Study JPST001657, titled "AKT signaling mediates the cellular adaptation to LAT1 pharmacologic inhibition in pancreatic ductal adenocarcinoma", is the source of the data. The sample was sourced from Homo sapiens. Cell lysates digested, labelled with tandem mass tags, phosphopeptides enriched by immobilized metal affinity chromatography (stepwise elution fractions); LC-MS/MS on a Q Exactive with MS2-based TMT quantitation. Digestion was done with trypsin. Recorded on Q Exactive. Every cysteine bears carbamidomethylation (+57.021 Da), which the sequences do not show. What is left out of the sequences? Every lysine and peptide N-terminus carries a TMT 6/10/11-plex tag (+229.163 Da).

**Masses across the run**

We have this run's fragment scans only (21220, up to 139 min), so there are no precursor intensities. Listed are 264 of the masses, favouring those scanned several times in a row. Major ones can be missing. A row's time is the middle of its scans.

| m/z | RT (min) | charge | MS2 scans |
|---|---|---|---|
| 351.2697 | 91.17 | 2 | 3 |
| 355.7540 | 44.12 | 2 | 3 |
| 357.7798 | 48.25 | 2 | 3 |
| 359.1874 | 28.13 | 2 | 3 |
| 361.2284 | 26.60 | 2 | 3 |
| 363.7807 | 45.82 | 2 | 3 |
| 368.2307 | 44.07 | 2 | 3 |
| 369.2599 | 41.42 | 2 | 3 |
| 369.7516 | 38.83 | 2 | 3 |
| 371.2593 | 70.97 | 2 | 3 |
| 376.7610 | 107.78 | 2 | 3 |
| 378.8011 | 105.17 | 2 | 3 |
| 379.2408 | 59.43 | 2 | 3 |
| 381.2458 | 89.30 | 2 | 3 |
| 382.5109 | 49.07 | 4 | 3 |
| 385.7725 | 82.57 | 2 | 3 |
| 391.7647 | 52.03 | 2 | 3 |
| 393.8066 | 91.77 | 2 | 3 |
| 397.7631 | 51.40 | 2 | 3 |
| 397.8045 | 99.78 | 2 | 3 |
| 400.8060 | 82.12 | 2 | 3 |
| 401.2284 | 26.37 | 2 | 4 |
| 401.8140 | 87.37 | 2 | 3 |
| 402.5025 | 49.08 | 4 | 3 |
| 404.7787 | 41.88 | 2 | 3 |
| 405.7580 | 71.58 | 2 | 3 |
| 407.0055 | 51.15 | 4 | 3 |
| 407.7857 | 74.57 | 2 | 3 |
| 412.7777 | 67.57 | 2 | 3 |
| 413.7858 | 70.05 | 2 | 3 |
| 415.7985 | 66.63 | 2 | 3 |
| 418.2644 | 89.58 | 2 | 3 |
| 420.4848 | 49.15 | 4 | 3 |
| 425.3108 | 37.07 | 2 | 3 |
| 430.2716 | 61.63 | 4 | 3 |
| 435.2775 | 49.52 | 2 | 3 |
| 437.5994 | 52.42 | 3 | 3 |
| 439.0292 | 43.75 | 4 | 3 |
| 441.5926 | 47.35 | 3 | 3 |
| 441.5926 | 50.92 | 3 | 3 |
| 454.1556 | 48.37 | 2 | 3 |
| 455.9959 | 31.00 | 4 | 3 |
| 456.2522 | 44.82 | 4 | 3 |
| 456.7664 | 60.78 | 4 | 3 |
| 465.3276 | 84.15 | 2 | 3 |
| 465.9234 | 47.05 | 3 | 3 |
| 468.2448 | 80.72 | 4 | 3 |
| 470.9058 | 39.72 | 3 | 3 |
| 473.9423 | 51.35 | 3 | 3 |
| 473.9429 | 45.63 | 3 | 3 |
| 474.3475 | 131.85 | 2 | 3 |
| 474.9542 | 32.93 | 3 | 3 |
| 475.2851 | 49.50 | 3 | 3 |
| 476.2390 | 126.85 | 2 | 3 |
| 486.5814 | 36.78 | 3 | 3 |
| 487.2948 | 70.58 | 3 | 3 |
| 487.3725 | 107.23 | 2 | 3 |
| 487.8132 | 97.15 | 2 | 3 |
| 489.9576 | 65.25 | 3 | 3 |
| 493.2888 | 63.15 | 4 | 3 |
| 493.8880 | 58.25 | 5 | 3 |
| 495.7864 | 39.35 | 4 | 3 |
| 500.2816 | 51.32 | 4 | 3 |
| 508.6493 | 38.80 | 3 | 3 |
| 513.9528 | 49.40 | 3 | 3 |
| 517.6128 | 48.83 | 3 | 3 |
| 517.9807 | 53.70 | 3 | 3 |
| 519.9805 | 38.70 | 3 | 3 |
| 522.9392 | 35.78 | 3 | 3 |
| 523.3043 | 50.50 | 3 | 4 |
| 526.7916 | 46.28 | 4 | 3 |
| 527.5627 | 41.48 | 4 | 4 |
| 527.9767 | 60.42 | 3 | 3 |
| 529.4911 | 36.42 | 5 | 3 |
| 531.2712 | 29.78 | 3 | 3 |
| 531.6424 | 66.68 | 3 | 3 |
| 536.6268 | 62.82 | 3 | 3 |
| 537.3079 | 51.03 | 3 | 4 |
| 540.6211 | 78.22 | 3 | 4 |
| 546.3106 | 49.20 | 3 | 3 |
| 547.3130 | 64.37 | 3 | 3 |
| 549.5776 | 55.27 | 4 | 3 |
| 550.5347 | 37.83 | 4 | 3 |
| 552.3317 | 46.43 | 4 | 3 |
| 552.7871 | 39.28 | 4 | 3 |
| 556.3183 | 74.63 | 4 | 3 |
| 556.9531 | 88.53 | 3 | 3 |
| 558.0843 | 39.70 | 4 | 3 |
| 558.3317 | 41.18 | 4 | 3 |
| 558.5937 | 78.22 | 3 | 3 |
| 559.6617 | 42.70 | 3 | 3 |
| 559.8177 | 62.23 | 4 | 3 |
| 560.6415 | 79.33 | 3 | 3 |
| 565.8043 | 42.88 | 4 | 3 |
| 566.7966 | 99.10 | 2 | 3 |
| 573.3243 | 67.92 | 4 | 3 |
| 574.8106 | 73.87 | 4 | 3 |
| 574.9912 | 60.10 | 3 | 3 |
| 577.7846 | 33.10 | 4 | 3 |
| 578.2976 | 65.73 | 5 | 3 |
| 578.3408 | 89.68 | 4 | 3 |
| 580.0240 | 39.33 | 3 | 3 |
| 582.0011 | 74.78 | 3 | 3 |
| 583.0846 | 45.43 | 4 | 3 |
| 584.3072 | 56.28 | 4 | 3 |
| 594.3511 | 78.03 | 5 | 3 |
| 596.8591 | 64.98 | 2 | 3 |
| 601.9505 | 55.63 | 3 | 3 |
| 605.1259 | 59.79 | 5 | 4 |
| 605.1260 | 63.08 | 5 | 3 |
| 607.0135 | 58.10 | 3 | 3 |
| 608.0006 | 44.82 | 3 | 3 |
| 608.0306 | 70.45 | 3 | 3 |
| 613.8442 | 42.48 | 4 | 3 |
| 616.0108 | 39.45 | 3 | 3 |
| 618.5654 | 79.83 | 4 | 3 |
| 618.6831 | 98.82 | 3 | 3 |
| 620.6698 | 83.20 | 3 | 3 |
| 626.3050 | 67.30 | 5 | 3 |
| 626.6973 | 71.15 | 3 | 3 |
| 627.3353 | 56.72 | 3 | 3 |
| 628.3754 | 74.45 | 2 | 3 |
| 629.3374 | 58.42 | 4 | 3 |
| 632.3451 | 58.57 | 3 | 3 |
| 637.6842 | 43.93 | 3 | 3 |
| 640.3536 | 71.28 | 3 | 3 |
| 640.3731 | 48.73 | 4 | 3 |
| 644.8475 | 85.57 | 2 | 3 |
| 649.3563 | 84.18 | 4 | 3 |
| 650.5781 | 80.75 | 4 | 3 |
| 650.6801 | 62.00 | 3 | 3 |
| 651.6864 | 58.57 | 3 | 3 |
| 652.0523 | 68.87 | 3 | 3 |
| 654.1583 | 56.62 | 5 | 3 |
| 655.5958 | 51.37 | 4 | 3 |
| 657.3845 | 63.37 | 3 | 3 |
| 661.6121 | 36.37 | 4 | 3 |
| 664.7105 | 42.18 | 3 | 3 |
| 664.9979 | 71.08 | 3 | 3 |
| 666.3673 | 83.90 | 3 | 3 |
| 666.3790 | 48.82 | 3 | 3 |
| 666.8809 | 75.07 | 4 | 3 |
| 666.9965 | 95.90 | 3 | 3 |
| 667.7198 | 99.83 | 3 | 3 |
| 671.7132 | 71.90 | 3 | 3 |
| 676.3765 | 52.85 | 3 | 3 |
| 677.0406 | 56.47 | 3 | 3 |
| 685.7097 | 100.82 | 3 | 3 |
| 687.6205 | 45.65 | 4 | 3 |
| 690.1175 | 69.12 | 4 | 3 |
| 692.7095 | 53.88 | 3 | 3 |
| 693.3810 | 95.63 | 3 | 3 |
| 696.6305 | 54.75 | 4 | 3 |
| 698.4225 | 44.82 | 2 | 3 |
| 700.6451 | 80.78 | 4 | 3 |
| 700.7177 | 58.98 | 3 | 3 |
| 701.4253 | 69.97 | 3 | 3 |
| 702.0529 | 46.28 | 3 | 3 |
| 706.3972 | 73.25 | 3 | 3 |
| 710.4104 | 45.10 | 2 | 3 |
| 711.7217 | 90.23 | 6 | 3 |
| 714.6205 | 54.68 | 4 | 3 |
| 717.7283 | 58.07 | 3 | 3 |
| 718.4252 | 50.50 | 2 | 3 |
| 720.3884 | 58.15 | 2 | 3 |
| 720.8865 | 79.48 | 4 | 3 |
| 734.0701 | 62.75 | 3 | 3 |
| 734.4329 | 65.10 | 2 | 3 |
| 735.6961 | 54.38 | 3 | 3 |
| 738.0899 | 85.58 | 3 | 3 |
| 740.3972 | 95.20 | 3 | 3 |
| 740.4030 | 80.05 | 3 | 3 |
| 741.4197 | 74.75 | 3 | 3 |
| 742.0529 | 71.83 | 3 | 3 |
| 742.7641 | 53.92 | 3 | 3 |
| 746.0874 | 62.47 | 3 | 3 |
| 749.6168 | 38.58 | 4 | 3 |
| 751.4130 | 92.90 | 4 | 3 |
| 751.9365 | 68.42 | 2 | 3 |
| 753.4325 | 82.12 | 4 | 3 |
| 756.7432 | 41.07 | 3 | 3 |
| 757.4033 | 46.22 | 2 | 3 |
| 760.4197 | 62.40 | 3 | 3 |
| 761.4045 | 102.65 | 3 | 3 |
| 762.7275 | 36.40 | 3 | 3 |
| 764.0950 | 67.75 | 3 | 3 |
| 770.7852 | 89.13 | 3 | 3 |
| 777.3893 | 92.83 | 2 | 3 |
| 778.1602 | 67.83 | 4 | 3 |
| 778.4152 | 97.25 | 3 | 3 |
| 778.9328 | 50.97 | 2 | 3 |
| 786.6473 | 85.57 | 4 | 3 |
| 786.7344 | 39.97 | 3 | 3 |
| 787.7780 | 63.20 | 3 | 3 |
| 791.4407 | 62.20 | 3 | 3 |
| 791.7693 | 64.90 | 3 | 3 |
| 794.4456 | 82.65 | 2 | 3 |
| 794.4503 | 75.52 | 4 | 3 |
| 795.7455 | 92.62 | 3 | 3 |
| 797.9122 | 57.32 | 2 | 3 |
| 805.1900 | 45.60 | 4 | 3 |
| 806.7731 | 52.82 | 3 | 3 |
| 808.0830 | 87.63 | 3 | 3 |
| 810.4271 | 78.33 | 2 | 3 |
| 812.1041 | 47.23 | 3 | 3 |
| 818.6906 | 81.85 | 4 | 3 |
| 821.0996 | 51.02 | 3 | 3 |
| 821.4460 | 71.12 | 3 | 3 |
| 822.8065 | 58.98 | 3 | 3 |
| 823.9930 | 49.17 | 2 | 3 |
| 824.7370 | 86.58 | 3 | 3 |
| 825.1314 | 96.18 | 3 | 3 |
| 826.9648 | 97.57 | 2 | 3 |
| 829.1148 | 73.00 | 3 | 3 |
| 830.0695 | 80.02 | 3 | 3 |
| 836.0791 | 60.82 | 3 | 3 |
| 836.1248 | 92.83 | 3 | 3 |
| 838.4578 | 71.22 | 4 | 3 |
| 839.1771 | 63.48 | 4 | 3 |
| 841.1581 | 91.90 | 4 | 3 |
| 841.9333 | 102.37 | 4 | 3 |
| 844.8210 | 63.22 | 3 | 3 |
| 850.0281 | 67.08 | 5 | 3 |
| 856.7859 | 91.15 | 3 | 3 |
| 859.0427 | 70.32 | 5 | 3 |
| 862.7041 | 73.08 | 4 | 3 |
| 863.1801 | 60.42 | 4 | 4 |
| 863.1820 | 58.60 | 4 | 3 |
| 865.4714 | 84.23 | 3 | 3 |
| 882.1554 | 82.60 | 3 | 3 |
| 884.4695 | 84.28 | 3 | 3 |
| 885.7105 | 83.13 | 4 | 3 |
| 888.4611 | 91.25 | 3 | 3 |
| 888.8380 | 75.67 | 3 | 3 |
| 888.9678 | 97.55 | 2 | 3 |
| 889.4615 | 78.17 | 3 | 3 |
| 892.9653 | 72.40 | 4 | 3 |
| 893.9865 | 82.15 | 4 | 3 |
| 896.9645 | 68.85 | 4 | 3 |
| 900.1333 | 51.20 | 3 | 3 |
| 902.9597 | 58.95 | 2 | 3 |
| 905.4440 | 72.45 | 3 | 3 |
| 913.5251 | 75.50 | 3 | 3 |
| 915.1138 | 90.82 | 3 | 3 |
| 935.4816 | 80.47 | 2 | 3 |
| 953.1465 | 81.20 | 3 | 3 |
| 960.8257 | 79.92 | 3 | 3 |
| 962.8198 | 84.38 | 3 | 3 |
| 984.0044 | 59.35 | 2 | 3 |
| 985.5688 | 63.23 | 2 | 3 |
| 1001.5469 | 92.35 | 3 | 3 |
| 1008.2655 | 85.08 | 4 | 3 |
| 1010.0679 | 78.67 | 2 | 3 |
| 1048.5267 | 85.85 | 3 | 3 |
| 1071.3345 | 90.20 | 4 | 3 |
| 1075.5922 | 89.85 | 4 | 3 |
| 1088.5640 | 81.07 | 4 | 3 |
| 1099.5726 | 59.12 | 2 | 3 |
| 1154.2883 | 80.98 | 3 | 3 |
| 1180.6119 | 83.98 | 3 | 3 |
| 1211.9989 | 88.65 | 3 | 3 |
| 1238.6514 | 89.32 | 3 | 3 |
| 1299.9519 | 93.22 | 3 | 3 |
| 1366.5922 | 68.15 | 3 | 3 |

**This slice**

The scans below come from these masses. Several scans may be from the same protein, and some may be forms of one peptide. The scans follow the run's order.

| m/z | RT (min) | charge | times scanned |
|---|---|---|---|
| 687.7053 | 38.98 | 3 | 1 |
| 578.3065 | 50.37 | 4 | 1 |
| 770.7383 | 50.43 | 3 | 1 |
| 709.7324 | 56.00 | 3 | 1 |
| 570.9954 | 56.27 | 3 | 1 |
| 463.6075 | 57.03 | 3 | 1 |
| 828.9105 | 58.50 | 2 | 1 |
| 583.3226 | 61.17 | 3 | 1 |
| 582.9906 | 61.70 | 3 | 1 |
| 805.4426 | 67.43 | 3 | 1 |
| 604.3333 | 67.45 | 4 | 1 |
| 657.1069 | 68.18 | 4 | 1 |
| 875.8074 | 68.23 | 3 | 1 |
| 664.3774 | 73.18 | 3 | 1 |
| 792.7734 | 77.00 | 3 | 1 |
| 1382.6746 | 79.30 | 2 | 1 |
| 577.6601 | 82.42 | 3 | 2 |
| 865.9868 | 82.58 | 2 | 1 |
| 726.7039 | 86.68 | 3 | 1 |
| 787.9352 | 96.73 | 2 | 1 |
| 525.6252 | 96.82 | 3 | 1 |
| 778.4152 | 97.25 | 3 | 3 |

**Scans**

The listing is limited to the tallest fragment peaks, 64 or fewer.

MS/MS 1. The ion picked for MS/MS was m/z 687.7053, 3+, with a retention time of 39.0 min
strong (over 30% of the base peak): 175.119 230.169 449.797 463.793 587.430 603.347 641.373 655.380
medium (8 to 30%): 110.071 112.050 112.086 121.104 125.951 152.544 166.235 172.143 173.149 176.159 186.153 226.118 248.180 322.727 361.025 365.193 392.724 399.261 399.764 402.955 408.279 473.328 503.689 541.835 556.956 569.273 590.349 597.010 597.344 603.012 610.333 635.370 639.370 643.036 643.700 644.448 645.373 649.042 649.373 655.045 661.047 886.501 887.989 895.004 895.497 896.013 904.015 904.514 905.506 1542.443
Match: KGPGQPSS[Phospho]PQRLDR
Certainty: 90%
Other contenders: KGPGQPS[Phospho]SPQRLDR (10%)
Interpreted peaks for the leading candidate: 112.09 -> imm. R-NH3 | 175.12 -> y(1) | 230.17 -> whole tag | 322.73 -> b(2)++ | 392.72 -> y(6)++ | 399.76 -> b(4)++ | 463.79 -> b(5)++ | 587.43 -> b(1) | 590.35 -> b(8)-H3PO4++ | 610.33 -> internal PQRLD | 644.45 -> b(2) | 655.05 -> parent-H3PO4+++ | 655.38 -> parent-H3PO4+++ 13C | 895.00 -> b(13)-H3PO4++ | 895.50 -> b(13)-H3PO4++ 13C

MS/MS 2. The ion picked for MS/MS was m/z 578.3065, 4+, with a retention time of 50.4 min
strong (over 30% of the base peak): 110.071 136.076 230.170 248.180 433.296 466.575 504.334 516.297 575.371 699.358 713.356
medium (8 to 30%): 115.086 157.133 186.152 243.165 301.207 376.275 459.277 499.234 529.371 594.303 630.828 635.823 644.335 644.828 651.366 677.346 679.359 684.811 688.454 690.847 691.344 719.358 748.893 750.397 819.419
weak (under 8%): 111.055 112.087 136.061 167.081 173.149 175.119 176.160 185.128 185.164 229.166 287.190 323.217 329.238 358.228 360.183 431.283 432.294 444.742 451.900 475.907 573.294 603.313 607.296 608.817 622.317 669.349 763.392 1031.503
Match: AGTGYAS[Phospho]PDRTHVLAAGK
Certainty: 98%
Interpreted peaks: 110.07 -> imm. H | 112.09 -> imm. R-NH3 | 136.08 -> imm. Y | 157.13 -> internal LA-CO | 185.13 -> internal LA | 230.17 -> whole tag | 301.21 -> b(1) | 358.23 -> b(2) | 376.28 -> y(1) | 431.28 -> a(3) | 433.30 -> y(2) | 459.28 -> b(3) | 504.33 -> y(3) | 516.30 -> b(4) | 575.37 -> y(4) | 594.30 -> b(10)-H3PO4++ | 607.30 -> internal PDRTH | 644.83 -> b(11)-H3PO4++ | 651.37 -> a(5) | 679.36 -> b(5) | 684.81 -> b(11)-H2O++ | 688.45 -> y(5) | 713.36 -> b(12)-H3PO4++ | 750.40 -> b(6) | 819.42 -> b(7)-H3PO4 | 1031.50 -> b(9)-H3PO4

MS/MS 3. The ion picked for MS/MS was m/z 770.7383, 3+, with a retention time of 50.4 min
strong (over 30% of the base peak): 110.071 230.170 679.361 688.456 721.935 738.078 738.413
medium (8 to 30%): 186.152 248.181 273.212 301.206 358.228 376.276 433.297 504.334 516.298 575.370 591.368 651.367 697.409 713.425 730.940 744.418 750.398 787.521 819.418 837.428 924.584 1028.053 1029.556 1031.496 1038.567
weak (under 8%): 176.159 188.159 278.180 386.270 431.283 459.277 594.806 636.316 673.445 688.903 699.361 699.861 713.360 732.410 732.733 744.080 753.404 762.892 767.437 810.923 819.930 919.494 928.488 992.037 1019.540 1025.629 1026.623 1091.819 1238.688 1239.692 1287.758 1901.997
Same neutral mass as scan 2, in a different charge state and at about the same time. Shared peaks include that scan's b(4), b(5), b(6), y(1), y(2), y(3), y(4) and y(5).
Match: AGTGYAS[Phospho]PDRTHVLAAGK
Certainty: 99%
Interpreted peaks: 110.07 -> imm. H | 230.17 -> whole tag | 273.21 -> a(1) | 301.21 -> b(1) | 358.23 -> b(2) | 376.28 -> y(1) | 431.28 -> a(3) | 433.30 -> y(2) | 459.28 -> b(3) | 504.33 -> y(3) | 516.30 -> b(4) | 575.37 -> y(4) | 591.37 -> y(9)++ | 651.37 -> a(5) | 679.36 -> b(5) | 688.46 -> y(5) | 697.41 -> y(11)++ | 713.36 -> b(12)-H3PO4++ | 738.08 -> parent-H3PO4+++ | 738.41 -> parent-H3PO4+++ 13C | 750.40 -> b(6) | 762.89 -> b(13)-H3PO4++ | 767.44 -> y(13)-H3PO4++ | 787.52 -> y(6) | 819.42 -> b(7)-H3PO4 | 924.58 -> y(7) | 1025.63 -> y(8) | 1026.62 -> y(8) 13C | 1031.50 -> b(9)-H3PO4

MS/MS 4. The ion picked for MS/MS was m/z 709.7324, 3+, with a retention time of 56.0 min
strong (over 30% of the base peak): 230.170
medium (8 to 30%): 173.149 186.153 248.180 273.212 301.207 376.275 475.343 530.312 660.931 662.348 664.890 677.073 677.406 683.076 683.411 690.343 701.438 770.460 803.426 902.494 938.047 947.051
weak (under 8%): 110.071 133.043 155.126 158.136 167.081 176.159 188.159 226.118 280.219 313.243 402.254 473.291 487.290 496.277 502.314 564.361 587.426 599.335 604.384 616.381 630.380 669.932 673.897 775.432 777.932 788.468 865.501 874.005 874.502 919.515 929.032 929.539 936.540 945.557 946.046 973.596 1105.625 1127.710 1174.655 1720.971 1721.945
Match: ATQCLVKS[Phospho]PEVK
Certainty: 99%
Interpreted peaks: 133.04 -> imm. C(cam) | 230.17 -> whole tag | 273.21 -> a(1) | 301.21 -> b(1) | 376.28 -> y(1) | 402.25 -> b(2) | 475.34 -> y(2) | 502.31 -> a(3) | 530.31 -> b(3) | 564.36 -> y(6)-H3PO4++ | 604.38 -> y(3) | 630.38 -> b(7)++ | 662.35 -> a(4) | 664.89 -> b(8)-H3PO4++ | 677.07 -> parent-H3PO4+++ | 677.41 -> parent-H3PO4+++ 13C | 690.34 -> b(4) | 701.44 -> y(4) | 770.46 -> y(5)-H3PO4 | 775.43 -> a(5) | 777.93 -> b(10)-H3PO4++ | 803.43 -> b(5) | 874.50 -> a(6) | 902.49 -> b(6) | 1127.71 -> y(6)-H3PO4

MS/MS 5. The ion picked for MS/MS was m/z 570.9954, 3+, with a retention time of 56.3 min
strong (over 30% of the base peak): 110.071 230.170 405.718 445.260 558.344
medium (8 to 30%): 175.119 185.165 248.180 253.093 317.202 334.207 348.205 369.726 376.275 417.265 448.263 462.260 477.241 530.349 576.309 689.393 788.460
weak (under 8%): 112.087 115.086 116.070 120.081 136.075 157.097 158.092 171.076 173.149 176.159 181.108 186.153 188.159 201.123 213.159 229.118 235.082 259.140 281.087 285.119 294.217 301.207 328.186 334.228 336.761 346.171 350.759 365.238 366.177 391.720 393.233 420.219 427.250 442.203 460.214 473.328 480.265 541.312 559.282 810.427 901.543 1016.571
Match: SQIHDIVLVGGSTR
Certainty: 99%
Interpreted peaks: 110.07 -> imm. H | 112.09 -> imm. R-NH3 | 157.10 -> internal VG | 158.09 -> y(1)-NH3 | 175.12 -> y(1) | 185.17 -> internal IV-CO | 201.12 -> internal DI-CO | 213.16 -> internal IV | 229.12 -> internal DI | 230.17 -> whole tag | 253.09 -> internal HD | 259.14 -> y(2)-NH3 | 317.20 -> b(1) | 328.19 -> internal DIV | 346.17 -> y(3)-NH3 | 348.21 -> b(4)++ | 366.18 -> internal IHD | 405.72 -> b(5)++ | 417.27 -> a(2) | 420.22 -> y(4) | 427.25 -> b(2)-H2O | 445.26 -> b(2) | 460.21 -> y(5)-NH3 | 462.26 -> b(6)++ | 477.24 -> y(5) | 530.35 -> a(3) | 541.31 -> b(3)-NH3 | 558.34 -> b(3) | 559.28 -> y(6)-NH3 | 576.31 -> y(6) | 689.39 -> y(7) | 788.46 -> y(8) | 810.43 -> b(5) | 901.54 -> y(9) | 1016.57 -> y(10)

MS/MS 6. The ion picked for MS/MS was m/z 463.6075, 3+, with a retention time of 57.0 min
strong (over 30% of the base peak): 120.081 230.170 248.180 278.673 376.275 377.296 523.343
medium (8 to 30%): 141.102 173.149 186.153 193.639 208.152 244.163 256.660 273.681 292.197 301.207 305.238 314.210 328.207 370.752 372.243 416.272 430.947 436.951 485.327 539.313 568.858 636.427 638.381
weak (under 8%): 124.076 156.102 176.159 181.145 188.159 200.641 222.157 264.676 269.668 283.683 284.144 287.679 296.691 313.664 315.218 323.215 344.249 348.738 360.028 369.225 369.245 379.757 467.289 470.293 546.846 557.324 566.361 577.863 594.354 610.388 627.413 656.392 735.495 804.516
Match: RTS[Phospho]VLFK
Certainty: 98%
Interpreted peaks: 120.08 -> imm. F | 193.64 -> b(1)++ | 230.17 -> whole tag | 244.16 -> b(2)++ | 278.67 -> b(3)-H3PO4++ | 328.21 -> b(4)-H3PO4++ | 376.28 -> y(1) | 430.95 -> parent-H3PO4+++ | 470.29 -> b(2)-NH3 | 523.34 -> y(2) | 636.43 -> y(3) | 735.50 -> y(4) | 804.52 -> y(5)-H3PO4

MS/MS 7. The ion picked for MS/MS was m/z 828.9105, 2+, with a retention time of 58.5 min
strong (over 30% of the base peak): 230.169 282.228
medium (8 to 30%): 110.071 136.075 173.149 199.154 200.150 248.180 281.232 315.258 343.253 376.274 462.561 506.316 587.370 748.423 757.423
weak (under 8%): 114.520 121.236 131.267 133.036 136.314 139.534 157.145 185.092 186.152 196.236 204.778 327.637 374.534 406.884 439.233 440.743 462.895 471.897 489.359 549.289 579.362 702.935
Match: IYSYM[Oxidation]S[Phospho]PNK
Certainty: 20%
Other contenders: IYS[Phospho]YM[Oxidation]SPNK (10%); IYSY[Phospho]M[Oxidation]SPNK (5%)
Interpreted peaks for the leading candidate: 136.08 -> imm. Y | 230.17 -> whole tag | 315.26 -> a(1) | 343.25 -> b(1) | 376.27 -> y(1) | 506.32 -> b(2) | 587.37 -> y(3)

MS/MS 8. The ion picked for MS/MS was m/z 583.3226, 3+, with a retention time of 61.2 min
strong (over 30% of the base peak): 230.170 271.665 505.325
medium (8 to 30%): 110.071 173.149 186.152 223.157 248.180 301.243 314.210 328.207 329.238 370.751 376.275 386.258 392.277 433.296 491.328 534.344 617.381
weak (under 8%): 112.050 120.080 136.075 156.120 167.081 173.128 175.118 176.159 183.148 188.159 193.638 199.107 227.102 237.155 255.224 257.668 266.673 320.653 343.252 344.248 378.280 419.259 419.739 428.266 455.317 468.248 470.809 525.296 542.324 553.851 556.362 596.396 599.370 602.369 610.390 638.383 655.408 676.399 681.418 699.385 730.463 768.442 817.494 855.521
Match: no confident match

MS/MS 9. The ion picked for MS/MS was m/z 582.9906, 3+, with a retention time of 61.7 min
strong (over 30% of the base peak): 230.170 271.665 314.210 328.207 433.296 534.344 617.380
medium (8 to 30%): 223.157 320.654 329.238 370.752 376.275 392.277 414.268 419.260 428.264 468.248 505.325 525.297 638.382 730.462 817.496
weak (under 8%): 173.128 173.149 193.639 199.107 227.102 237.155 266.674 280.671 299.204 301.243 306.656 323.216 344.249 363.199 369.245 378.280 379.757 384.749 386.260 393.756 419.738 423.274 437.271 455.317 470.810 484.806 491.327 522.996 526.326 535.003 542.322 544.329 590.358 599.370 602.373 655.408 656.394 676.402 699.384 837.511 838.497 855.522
Match: RSS[Phospho]LLSLM[Oxidation]TGK
Certainty: 90%
Other contenders: RS[Phospho]SLLSLM[Oxidation]TGK (10%)
Interpreted peaks for the leading candidate: 193.64 -> b(1)++ | 230.17 -> whole tag | 237.16 -> b(2)++ | 271.67 -> b(3)-H3PO4++ | 314.21 -> internal LLS | 320.65 -> b(3)++ | 328.21 -> b(4)-H3PO4++ | 376.28 -> y(1) | 384.75 -> b(5)-H3PO4++ | 428.26 -> b(6)-H3PO4++ | 433.30 -> y(2) | 468.25 -> b(6)-H2O++ | 484.81 -> b(7)-H3PO4++ | 534.34 -> y(3) | 542.32 -> b(3)-H3PO4 | 617.38 -> y(4)-CH4SO | 655.41 -> b(4)-H3PO4 | 730.46 -> y(5)-CH4SO | 817.50 -> y(6)-CH4SO | 855.52 -> b(6)-H3PO4

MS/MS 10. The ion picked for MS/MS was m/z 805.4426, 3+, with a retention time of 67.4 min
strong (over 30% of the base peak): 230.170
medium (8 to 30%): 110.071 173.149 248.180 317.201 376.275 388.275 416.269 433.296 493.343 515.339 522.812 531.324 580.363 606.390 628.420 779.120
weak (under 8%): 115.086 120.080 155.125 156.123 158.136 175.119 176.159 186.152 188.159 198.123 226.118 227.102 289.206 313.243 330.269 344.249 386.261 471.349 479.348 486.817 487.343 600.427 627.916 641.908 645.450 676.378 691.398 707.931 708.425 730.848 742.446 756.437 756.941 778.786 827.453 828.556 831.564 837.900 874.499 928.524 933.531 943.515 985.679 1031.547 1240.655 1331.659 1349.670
Match: SVVIKPEACS[Phospho]PQFGK
Certainty: 99%
Interpreted peaks: 120.08 -> imm. F | 230.17 -> whole tag | 289.21 -> a(1) | 317.20 -> b(1) | 376.28 -> y(1) | 388.28 -> a(2) | 416.27 -> b(2) | 433.30 -> y(2) | 487.34 -> a(3) | 493.34 -> b(5)++ | 515.34 -> b(3) | 580.36 -> y(3) | 600.43 -> a(4) | 606.39 -> b(7)++ | 628.42 -> b(4) | 641.91 -> b(8)++ | 691.40 -> y(4)-NH3 | 708.43 -> y(4) | 756.44 -> b(10)-H3PO4++ | 756.94 -> b(10)-H3PO4++ 13C | 874.50 -> y(6)-H3PO4 | 985.68 -> b(5) | 1331.66 -> y(10)-H3PO4

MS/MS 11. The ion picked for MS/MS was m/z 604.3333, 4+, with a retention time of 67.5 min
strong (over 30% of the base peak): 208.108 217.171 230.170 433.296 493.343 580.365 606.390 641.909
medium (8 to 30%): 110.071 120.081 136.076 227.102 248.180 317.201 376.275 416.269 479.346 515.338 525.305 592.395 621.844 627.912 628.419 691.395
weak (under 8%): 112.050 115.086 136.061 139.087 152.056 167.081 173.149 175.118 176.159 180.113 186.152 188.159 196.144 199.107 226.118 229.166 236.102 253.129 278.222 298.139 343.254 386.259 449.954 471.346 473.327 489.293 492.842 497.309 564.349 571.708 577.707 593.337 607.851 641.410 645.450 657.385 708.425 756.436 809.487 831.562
The same neutral mass as scan 10, at another charge and at about the same time. Recurring here: that scan's b(4), b(5)++, b(7)++, b(8)++, y(1), y(2), y(3) and y(4).
Match: SVVIKPEACS[Phospho]PQFGK
Certainty: 99%
Interpreted peaks: 120.08 -> imm. F | 199.11 -> internal PE-CO | 226.12 -> internal PQ | 227.10 -> internal PE | 230.17 -> whole tag | 298.14 -> internal PEA | 317.20 -> b(1) | 376.28 -> y(1) | 416.27 -> b(2) | 433.30 -> y(2) | 471.35 -> internal IK | 493.34 -> b(5)++ | 515.34 -> b(3) | 580.37 -> y(3) | 606.39 -> b(7)++ | 628.42 -> b(4) | 641.91 -> b(8)++ | 691.40 -> y(4)-NH3 | 708.43 -> y(4) | 756.44 -> b(10)-H3PO4++

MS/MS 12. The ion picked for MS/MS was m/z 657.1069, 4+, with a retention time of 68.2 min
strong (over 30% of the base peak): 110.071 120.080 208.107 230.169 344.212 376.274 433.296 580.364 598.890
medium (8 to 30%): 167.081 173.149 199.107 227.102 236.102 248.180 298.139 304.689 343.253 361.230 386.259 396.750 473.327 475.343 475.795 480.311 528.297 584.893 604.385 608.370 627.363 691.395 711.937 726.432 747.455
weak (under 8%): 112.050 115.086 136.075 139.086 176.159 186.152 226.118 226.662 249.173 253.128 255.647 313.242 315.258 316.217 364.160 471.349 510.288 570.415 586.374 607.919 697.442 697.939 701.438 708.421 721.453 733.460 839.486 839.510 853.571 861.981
Relative to scan 10, the neutral mass is about 211.09 Da heavier. Shared peaks include scan 10's y(1), y(2), y(3) and y(4). Moved by the same mass, divided by the ion's charge: scan 10's b(1) to 528.30 (b(3) here), b(2) to 627.36 (b(4) here), b(3) to 726.43 (b(5) here), b(4) to 839.51 (b(6) here), b(5)++ to 598.89 (b(7)++ here).
Match: NPSVVIKPEACS[Phospho]PQFGK
Certainty: 99%
Interpreted peaks: 120.08 -> imm. F | 199.11 -> internal PE-CO | 226.12 -> internal PQ | 227.10 -> internal PE | 230.17 -> whole tag | 298.14 -> internal PEA | 316.22 -> a(1) | 344.21 -> b(1) | 376.27 -> y(1) | 433.30 -> y(2) | 471.35 -> internal IK | 510.29 -> b(3)-H2O | 528.30 -> b(3) | 570.42 -> internal VIK | 580.36 -> y(3) | 598.89 -> b(7)++ | 627.36 -> b(4) | 691.40 -> y(4)-NH3 | 697.44 -> internal IKPE | 708.42 -> y(4) | 711.94 -> b(9)++ | 726.43 -> b(5) | 747.46 -> b(10)++ | 839.51 -> b(6) | 853.57 -> internal PSVVIK | 861.98 -> b(12)-H3PO4++

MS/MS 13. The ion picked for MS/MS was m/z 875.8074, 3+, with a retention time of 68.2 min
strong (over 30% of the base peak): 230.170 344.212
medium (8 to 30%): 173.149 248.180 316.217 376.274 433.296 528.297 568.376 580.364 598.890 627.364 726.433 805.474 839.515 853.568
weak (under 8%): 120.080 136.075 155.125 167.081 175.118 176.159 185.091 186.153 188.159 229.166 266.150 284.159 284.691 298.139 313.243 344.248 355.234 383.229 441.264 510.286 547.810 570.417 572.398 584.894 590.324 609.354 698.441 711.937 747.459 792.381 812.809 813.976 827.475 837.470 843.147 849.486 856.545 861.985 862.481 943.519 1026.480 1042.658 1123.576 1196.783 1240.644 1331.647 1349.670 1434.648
Same neutral mass as scan 12, in a different charge state and at about the same time. Shared peaks include scan 12's b(5), b(6), b(7)++, b(9)++, b(10)++, y(1), y(2) and y(3).
Match: NPSVVIKPEACS[Phospho]PQFGK
Certainty: 99%
Interpreted peaks: 120.08 -> imm. F | 167.08 -> internal PS-H2O | 185.09 -> internal PS | 230.17 -> whole tag | 266.15 -> internal PSV-H2O | 284.16 -> internal PSV | 298.14 -> internal PEA | 316.22 -> a(1) | 344.21 -> b(1) | 376.27 -> y(1) | 383.23 -> internal PSVV | 433.30 -> y(2) | 441.26 -> b(2) | 510.29 -> b(3)-H2O | 528.30 -> b(3) | 570.42 -> internal VIK | 580.36 -> y(3) | 598.89 -> b(7)++ | 609.35 -> b(4)-H2O | 627.36 -> b(4) | 698.44 -> a(5) | 711.94 -> b(9)++ | 726.43 -> b(5) | 747.46 -> b(10)++ | 805.47 -> y(5) | 827.48 -> b(11)++ | 839.52 -> b(6) | 843.15 -> parent-H3PO4+++ | 853.57 -> internal PSVVIK | 861.99 -> b(12)-H3PO4++ | 862.48 -> b(12)-H3PO4++ 13C | 1196.78 -> b(7) | 1331.65 -> y(10)-H3PO4

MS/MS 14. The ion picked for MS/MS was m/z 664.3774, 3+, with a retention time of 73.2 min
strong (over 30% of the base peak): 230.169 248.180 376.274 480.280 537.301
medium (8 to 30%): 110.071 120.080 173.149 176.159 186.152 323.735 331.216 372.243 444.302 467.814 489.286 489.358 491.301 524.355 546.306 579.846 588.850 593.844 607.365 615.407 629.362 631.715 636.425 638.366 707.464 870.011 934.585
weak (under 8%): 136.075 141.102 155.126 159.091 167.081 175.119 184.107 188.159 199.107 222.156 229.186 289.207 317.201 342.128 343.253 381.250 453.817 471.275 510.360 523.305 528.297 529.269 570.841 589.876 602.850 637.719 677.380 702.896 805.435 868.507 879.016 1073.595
Match: SKS[Phospho]TDNLAFLK
Certainty: 75%
Other contenders: SKST[Phospho]DNLAFLK (15%)
Interpreted peaks for the leading candidate: 120.08 -> imm. F | 230.17 -> whole tag | 289.21 -> a(1) | 317.20 -> b(1) | 372.24 -> b(3)-H3PO4++ | 376.27 -> y(1) | 480.28 -> b(5)-H3PO4++ | 489.36 -> y(2) | 529.27 -> b(5)++ | 537.30 -> b(6)-H3PO4++ | 593.84 -> b(7)-H3PO4++ | 629.36 -> b(8)-H3PO4++ | 631.72 -> parent-H3PO4+++ | 636.43 -> y(3) | 702.90 -> b(9)-H3PO4++ | 707.46 -> y(4) | 934.59 -> y(6) | 1073.60 -> b(6)-H3PO4

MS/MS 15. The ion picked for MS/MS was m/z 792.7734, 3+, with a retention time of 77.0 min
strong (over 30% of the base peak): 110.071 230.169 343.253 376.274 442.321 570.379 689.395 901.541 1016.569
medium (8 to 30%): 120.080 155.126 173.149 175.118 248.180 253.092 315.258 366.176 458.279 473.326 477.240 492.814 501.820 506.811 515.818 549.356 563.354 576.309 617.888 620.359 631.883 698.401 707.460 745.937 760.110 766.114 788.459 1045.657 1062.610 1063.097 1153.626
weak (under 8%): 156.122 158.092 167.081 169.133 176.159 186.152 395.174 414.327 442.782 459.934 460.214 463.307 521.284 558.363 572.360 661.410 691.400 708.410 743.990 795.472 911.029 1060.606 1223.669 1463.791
Against scan 5, this peptide measures about 665.33 Da heavier. The peaks in common include scan 5's y(1), y(5), y(6), y(7), y(8), y(9) and y(10). Moved by the same mass: that scan's b(3) to 1223.67 (b(6) here).
Match: LDKS[Phospho]QIHDIVLVGGSTR
Certainty: 99%
Interpreted peaks: 110.07 -> imm. H | 158.09 -> y(1)-NH3 | 175.12 -> y(1) | 230.17 -> whole tag | 253.09 -> internal HD | 315.26 -> a(1) | 343.25 -> b(1) | 366.18 -> internal IHD | 442.78 -> b(4)-H3PO4++ | 458.28 -> b(2) | 460.21 -> y(5)-NH3 | 477.24 -> y(5) | 506.81 -> b(5)-H3PO4++ | 563.35 -> b(6)-H3PO4++ | 576.31 -> y(6) | 631.88 -> b(7)-H3PO4++ | 689.40 -> y(7) | 745.94 -> b(9)-H3PO4++ | 760.11 -> parent-H3PO4+++ | 788.46 -> y(8) | 795.47 -> b(10)-H3PO4++ | 901.54 -> y(9) | 911.03 -> y(15)-H3PO4++ | 1016.57 -> y(10) | 1153.63 -> y(11) | 1223.67 -> b(6) | 1463.79 -> y(14)-H3PO4

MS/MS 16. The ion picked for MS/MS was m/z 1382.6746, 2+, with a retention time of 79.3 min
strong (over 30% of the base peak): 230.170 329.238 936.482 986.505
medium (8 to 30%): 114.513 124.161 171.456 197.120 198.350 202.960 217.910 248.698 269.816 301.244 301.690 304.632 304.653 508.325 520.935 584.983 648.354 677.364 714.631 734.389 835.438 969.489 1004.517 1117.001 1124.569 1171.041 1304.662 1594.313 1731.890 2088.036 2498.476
Match: VSSSSGTTPFSSAAALPPGSYAS[Phospho]LGR
Certainty: 25%
Other contenders: VSSSSGTTPFS[Phospho]SAAALPPGSYASLGR (25%); VSSSSGTTPFSS[Phospho]AAALPPGSYASLGR (25%); VSSSSGTTPFSSAAALPPGS[Phospho]YASLGR (10%)
Interpreted peaks for the leading candidate: 230.17 -> whole tag | 301.24 -> a(1) | 329.24 -> b(1) | 648.35 -> y(6)-H3PO4 | 677.36 -> b(5) | 734.39 -> b(6) | 835.44 -> b(7) | 936.48 -> b(8) | 986.51 -> y(10)-H3PO4

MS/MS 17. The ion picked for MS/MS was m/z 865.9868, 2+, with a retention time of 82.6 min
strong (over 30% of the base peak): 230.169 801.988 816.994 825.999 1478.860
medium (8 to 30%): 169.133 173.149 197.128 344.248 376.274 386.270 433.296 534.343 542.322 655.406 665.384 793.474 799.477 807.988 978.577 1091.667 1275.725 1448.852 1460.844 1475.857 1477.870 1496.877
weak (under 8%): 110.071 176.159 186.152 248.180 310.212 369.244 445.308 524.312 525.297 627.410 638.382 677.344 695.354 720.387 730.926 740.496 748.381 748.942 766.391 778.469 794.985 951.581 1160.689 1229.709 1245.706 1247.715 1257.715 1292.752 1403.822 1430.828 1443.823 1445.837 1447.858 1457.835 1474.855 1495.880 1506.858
Compared with scan 9, this peptide measures about 15.99 Da lighter. Shared peaks include scan 9's y(1), y(2) and y(3).
Match: RSS[Phospho]LLSLMTGK
Certainty: 90%
Other contenders: RS[Phospho]SLLSLMTGK (10%)
Interpreted peaks for the leading candidate: 230.17 -> whole tag | 376.27 -> y(1) | 386.27 -> b(1) | 433.30 -> y(2) | 445.31 -> a(2) | 534.34 -> y(3) | 542.32 -> b(3)-H3PO4 | 655.41 -> b(4)-H3PO4 | 665.38 -> y(4) | 778.47 -> y(5) | 816.99 -> parent-H3PO4++ | 978.58 -> y(7) | 1091.67 -> y(8) | 1160.69 -> y(9)-H3PO4 | 1247.72 -> y(10)-H3PO4 | 1257.72 -> b(10)-H3PO4

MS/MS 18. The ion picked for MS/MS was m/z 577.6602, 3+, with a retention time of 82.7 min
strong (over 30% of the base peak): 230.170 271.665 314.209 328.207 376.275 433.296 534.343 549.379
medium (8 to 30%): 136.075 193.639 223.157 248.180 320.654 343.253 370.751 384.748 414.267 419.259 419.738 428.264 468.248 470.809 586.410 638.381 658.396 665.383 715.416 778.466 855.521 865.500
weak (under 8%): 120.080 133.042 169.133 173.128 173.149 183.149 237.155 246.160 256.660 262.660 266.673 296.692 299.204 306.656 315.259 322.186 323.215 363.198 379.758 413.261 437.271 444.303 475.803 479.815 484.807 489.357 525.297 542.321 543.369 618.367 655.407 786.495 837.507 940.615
Same neutral mass as scan 17, in a different charge state and at about the same time. Recurring here: that scan's y(1), y(2), y(3), y(4) and y(5).
Match: RSS[Phospho]LLSLMTGK
Certainty: 95%
Other contenders: RS[Phospho]SLLSLMTGK (5%)
Interpreted peaks for the leading candidate: 193.64 -> b(1)++ | 230.17 -> whole tag | 237.16 -> b(2)++ | 271.67 -> b(3)-H3PO4++ | 320.65 -> b(3)++ | 328.21 -> b(4)-H3PO4++ | 376.28 -> y(1) | 384.75 -> b(5)-H3PO4++ | 428.26 -> b(6)-H3PO4++ | 433.30 -> y(2) | 468.25 -> b(6)-H2O++ | 484.81 -> b(7)-H3PO4++ | 534.34 -> y(3) | 542.32 -> b(3)-H3PO4 | 655.41 -> b(4)-H3PO4 | 665.38 -> y(4) | 778.47 -> y(5) | 855.52 -> b(6)-H3PO4 | 865.50 -> y(6)

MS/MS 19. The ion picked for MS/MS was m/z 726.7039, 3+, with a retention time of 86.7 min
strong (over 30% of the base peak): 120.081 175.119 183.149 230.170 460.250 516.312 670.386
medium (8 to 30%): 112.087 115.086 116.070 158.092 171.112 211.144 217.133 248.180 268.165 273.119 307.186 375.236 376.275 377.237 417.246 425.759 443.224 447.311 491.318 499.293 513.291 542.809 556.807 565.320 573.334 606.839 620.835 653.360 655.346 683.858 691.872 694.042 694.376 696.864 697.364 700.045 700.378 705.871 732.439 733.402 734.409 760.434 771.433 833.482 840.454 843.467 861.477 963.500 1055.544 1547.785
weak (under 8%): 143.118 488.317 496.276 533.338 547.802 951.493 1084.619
Match: FRPFTFSQS[Phospho]TPIGLDR
Certainty: 98%
Interpreted peaks: 112.09 -> imm. R-NH3 | 120.08 -> imm. F | 143.12 -> internal IG-CO | 158.09 -> y(1)-NH3 | 171.11 -> internal IG | 175.12 -> y(1) | 183.15 -> internal PI-CO | 211.14 -> internal PI | 230.17 -> whole tag | 268.17 -> internal PIG | 273.12 -> y(2)-NH3 | 307.19 -> b(3)-NH3++ | 377.24 -> b(1) | 443.22 -> y(4)-NH3 | 460.25 -> y(4) | 496.28 -> internal PIGLD | 513.29 -> b(6)++ | 516.31 -> b(2)-NH3 | 533.34 -> b(2) | 547.80 -> b(7)-H2O++ | 556.81 -> b(7)++ | 573.33 -> y(5) | 620.84 -> b(8)++ | 653.36 -> y(6)-NH3 | 655.35 -> b(9)-H3PO4++ | 670.39 -> y(6) | 694.04 -> parent-H3PO4+++ | 694.38 -> parent-H3PO4+++ 13C | 705.87 -> b(10)-H3PO4++ | 760.43 -> b(4)-NH3 | 771.43 -> y(7) | 840.45 -> y(8)-H3PO4 | 861.48 -> b(5)-NH3 | 1055.54 -> y(10)-H3PO4 | 1547.79 -> y(14)-H3PO4

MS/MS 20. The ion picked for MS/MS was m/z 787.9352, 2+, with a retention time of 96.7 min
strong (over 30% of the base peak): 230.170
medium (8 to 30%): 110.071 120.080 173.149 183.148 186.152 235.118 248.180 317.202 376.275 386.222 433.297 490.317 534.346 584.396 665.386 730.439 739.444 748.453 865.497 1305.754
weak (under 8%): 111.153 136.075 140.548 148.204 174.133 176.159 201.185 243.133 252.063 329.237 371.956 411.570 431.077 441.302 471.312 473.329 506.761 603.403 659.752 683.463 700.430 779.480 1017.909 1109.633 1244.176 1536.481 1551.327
Against scan 18, the neutral mass is about 156.10 Da lighter. Shared peaks include scan 18's y(1), y(2), y(3), y(4) and y(6).
Match: SS[Phospho]LLSLMTGK
Certainty: 90%
Other contenders: SSLLS[Phospho]LMTGK (5%)
Interpreted peaks for the leading candidate: 230.17 -> whole tag | 317.20 -> b(1) | 376.28 -> y(1) | 386.22 -> b(2)-H3PO4 | 433.30 -> y(2) | 534.35 -> y(3) | 665.39 -> y(4) | 865.50 -> y(6)

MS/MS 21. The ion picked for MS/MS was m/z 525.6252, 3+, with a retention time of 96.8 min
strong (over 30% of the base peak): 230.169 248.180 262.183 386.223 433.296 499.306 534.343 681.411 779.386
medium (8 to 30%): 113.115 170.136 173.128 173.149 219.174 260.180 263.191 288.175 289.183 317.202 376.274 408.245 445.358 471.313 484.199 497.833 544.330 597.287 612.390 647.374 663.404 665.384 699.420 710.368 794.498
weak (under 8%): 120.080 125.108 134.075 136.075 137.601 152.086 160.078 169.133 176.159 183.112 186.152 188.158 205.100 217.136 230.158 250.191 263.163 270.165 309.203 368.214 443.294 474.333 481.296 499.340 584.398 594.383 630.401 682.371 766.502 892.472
The same neutral mass as scan 20, at another charge and at about the same time. Shared peaks include scan 20's b(1), y(1), y(2), y(3) and y(4).
Match: SS[Phospho]LLSLMTGK
Certainty: 95%
Interpreted peaks: 230.17 -> whole tag | 317.20 -> b(1) | 376.27 -> y(1) | 386.22 -> b(2)-H3PO4 | 433.30 -> y(2) | 484.20 -> b(2) | 499.31 -> b(3)-H3PO4 | 534.34 -> y(3) | 597.29 -> b(3) | 612.39 -> b(4)-H3PO4 | 647.37 -> y(4)-H2O | 665.38 -> y(4) | 682.37 -> a(4) | 699.42 -> b(5)-H3PO4 | 710.37 -> b(4) | 779.39 -> b(5)-H2O | 892.47 -> b(6)-H2O

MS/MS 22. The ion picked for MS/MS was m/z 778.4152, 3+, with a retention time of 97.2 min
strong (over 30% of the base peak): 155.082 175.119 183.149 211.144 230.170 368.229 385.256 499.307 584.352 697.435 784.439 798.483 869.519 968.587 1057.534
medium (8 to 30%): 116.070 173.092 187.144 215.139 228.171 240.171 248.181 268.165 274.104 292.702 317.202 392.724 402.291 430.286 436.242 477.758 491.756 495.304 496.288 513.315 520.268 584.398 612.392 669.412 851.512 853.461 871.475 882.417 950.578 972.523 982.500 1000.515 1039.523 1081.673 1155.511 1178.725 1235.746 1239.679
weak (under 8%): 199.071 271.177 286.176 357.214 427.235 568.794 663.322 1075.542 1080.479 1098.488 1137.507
Match: SIS[Phospho]LGDSEGPIVATLAQPLR
Certainty: 99%
Interpreted peaks: 155.08 -> internal GP | 173.09 -> internal AT | 175.12 -> y(1) | 183.15 -> internal PI-CO | 187.14 -> internal TL-CO | 211.14 -> internal PI | 215.14 -> internal TL | 230.17 -> whole tag | 268.17 -> internal GPI | 271.18 -> y(2)-NH3 | 274.10 -> internal SEG | 286.18 -> internal ATL | 317.20 -> b(1) | 357.21 -> internal ATLA | 368.23 -> y(3)-NH3 | 385.26 -> y(3) | 402.29 -> a(2) | 430.29 -> b(2) | 495.30 -> y(4)-H2O | 496.29 -> y(4)-NH3 | 499.31 -> b(3)-H3PO4 | 513.32 -> y(4) | 584.35 -> y(5) | 612.39 -> b(4)-H3PO4 | 669.41 -> b(5)-H3PO4 | 697.44 -> y(6) | 784.44 -> b(6)-H3PO4 | 798.48 -> y(7) | 851.51 -> y(8)-H2O | 869.52 -> y(8) | 871.48 -> b(7)-H3PO4 | 882.42 -> b(6) | 950.58 -> y(9)-H2O | 968.59 -> y(9) | 1000.52 -> b(8)-H3PO4 | 1057.53 -> b(9)-H3PO4 | 1080.48 -> b(8)-H2O | 1081.67 -> y(10) | 1098.49 -> b(8) | 1137.51 -> b(9)-H2O | 1155.51 -> b(9) | 1178.73 -> y(11) | 1235.75 -> y(12)

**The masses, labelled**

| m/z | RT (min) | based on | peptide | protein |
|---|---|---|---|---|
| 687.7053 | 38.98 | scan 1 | KGPGQPSS[Phospho]PQRLDR (site uncertain) | CD2BP2 |
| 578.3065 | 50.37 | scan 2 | AGTGYAS[Phospho]PDRTHVLAAGK | WDR62 |
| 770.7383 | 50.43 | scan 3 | AGTGYAS[Phospho]PDRTHVLAAGK | WDR62 |
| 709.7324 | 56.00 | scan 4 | ATQCLVKS[Phospho]PEVK | WDR62 |
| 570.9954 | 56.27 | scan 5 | SQIHDIVLVGGSTR | HSPA8 |
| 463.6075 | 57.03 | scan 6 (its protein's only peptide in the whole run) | RTS[Phospho]VLFK | BRPF3 (rests on one peptide) |
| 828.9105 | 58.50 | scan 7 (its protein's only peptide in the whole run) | IYSYM[Oxidation]S[Phospho]PNK (only a guess) | KMT5A, if the peptide is right (rests on one peptide) |
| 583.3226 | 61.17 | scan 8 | unknown | - |
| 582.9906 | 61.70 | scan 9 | RSS[Phospho]LLSLM[Oxidation]TGK (site uncertain) | RAB11FIP1 |
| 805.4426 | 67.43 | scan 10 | SVVIKPEACS[Phospho]PQFGK | ATRIP |
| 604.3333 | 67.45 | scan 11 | SVVIKPEACS[Phospho]PQFGK | ATRIP |
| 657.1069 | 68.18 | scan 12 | NPSVVIKPEACS[Phospho]PQFGK | ATRIP |
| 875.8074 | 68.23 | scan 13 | NPSVVIKPEACS[Phospho]PQFGK | ATRIP |
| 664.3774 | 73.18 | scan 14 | SKS[Phospho]TDNLAFLK (site uncertain) | SPATA13 |
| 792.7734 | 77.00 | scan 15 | LDKS[Phospho]QIHDIVLVGGSTR | HSPA8 |
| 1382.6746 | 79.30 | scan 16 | VSSSSGTTPFSSAAALPPGSYAS[Phospho]LGR (site uncertain) | CLASP1 |
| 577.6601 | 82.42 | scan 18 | RSS[Phospho]LLSLMTGK (site uncertain) | RAB11FIP1 |
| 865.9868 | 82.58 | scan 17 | RSS[Phospho]LLSLMTGK (site uncertain) | RAB11FIP1 |
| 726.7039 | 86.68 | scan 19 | FRPFTFSQS[Phospho]TPIGLDR | SPATA13 (or a close relative) |
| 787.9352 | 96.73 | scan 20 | SS[Phospho]LLSLMTGK (site uncertain) | RAB11FIP1 |
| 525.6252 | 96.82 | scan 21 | SS[Phospho]LLSLMTGK | RAB11FIP1 |
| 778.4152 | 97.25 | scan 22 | SIS[Phospho]LGDSEGPIVATLAQPLR | WDR62 |

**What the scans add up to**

- Scans 2, 3, 4 and 22: 3 peptides of WD repeat-containing protein 62 (WDR62, O43379). These scans cover residues 1116-1127, 1138-1155 and 1226-1245 of its 1518 residues.
- Scans 5 and 15: 2 peptides of Heat shock cognate 71 kDa protein (HSPA8, P11142). These scans cover residues 326-342 of its 646 residues.
- Scans 9, 17, 18, 20 and 21: 2 peptides of Rab11 family-interacting protein 1 (RAB11FIP1, Q6WKZ4). These scans cover residues 433-443 of its 1283 residues.
- Scans 10, 11, 12 and 13: 2 peptides of ATR-interacting protein (ATRIP, Q8WXE1). These scans cover residues 228-244 of its 791 residues.
- Scans 14 and 19: 2 peptides of Isoform 6 of Spermatogenesis-associated protein 13 (SPATA13, Q96N96-6). These scans cover residues 252-262 and 695-710 of its 1277 residues. 1 of the peptides could also come from a close relative.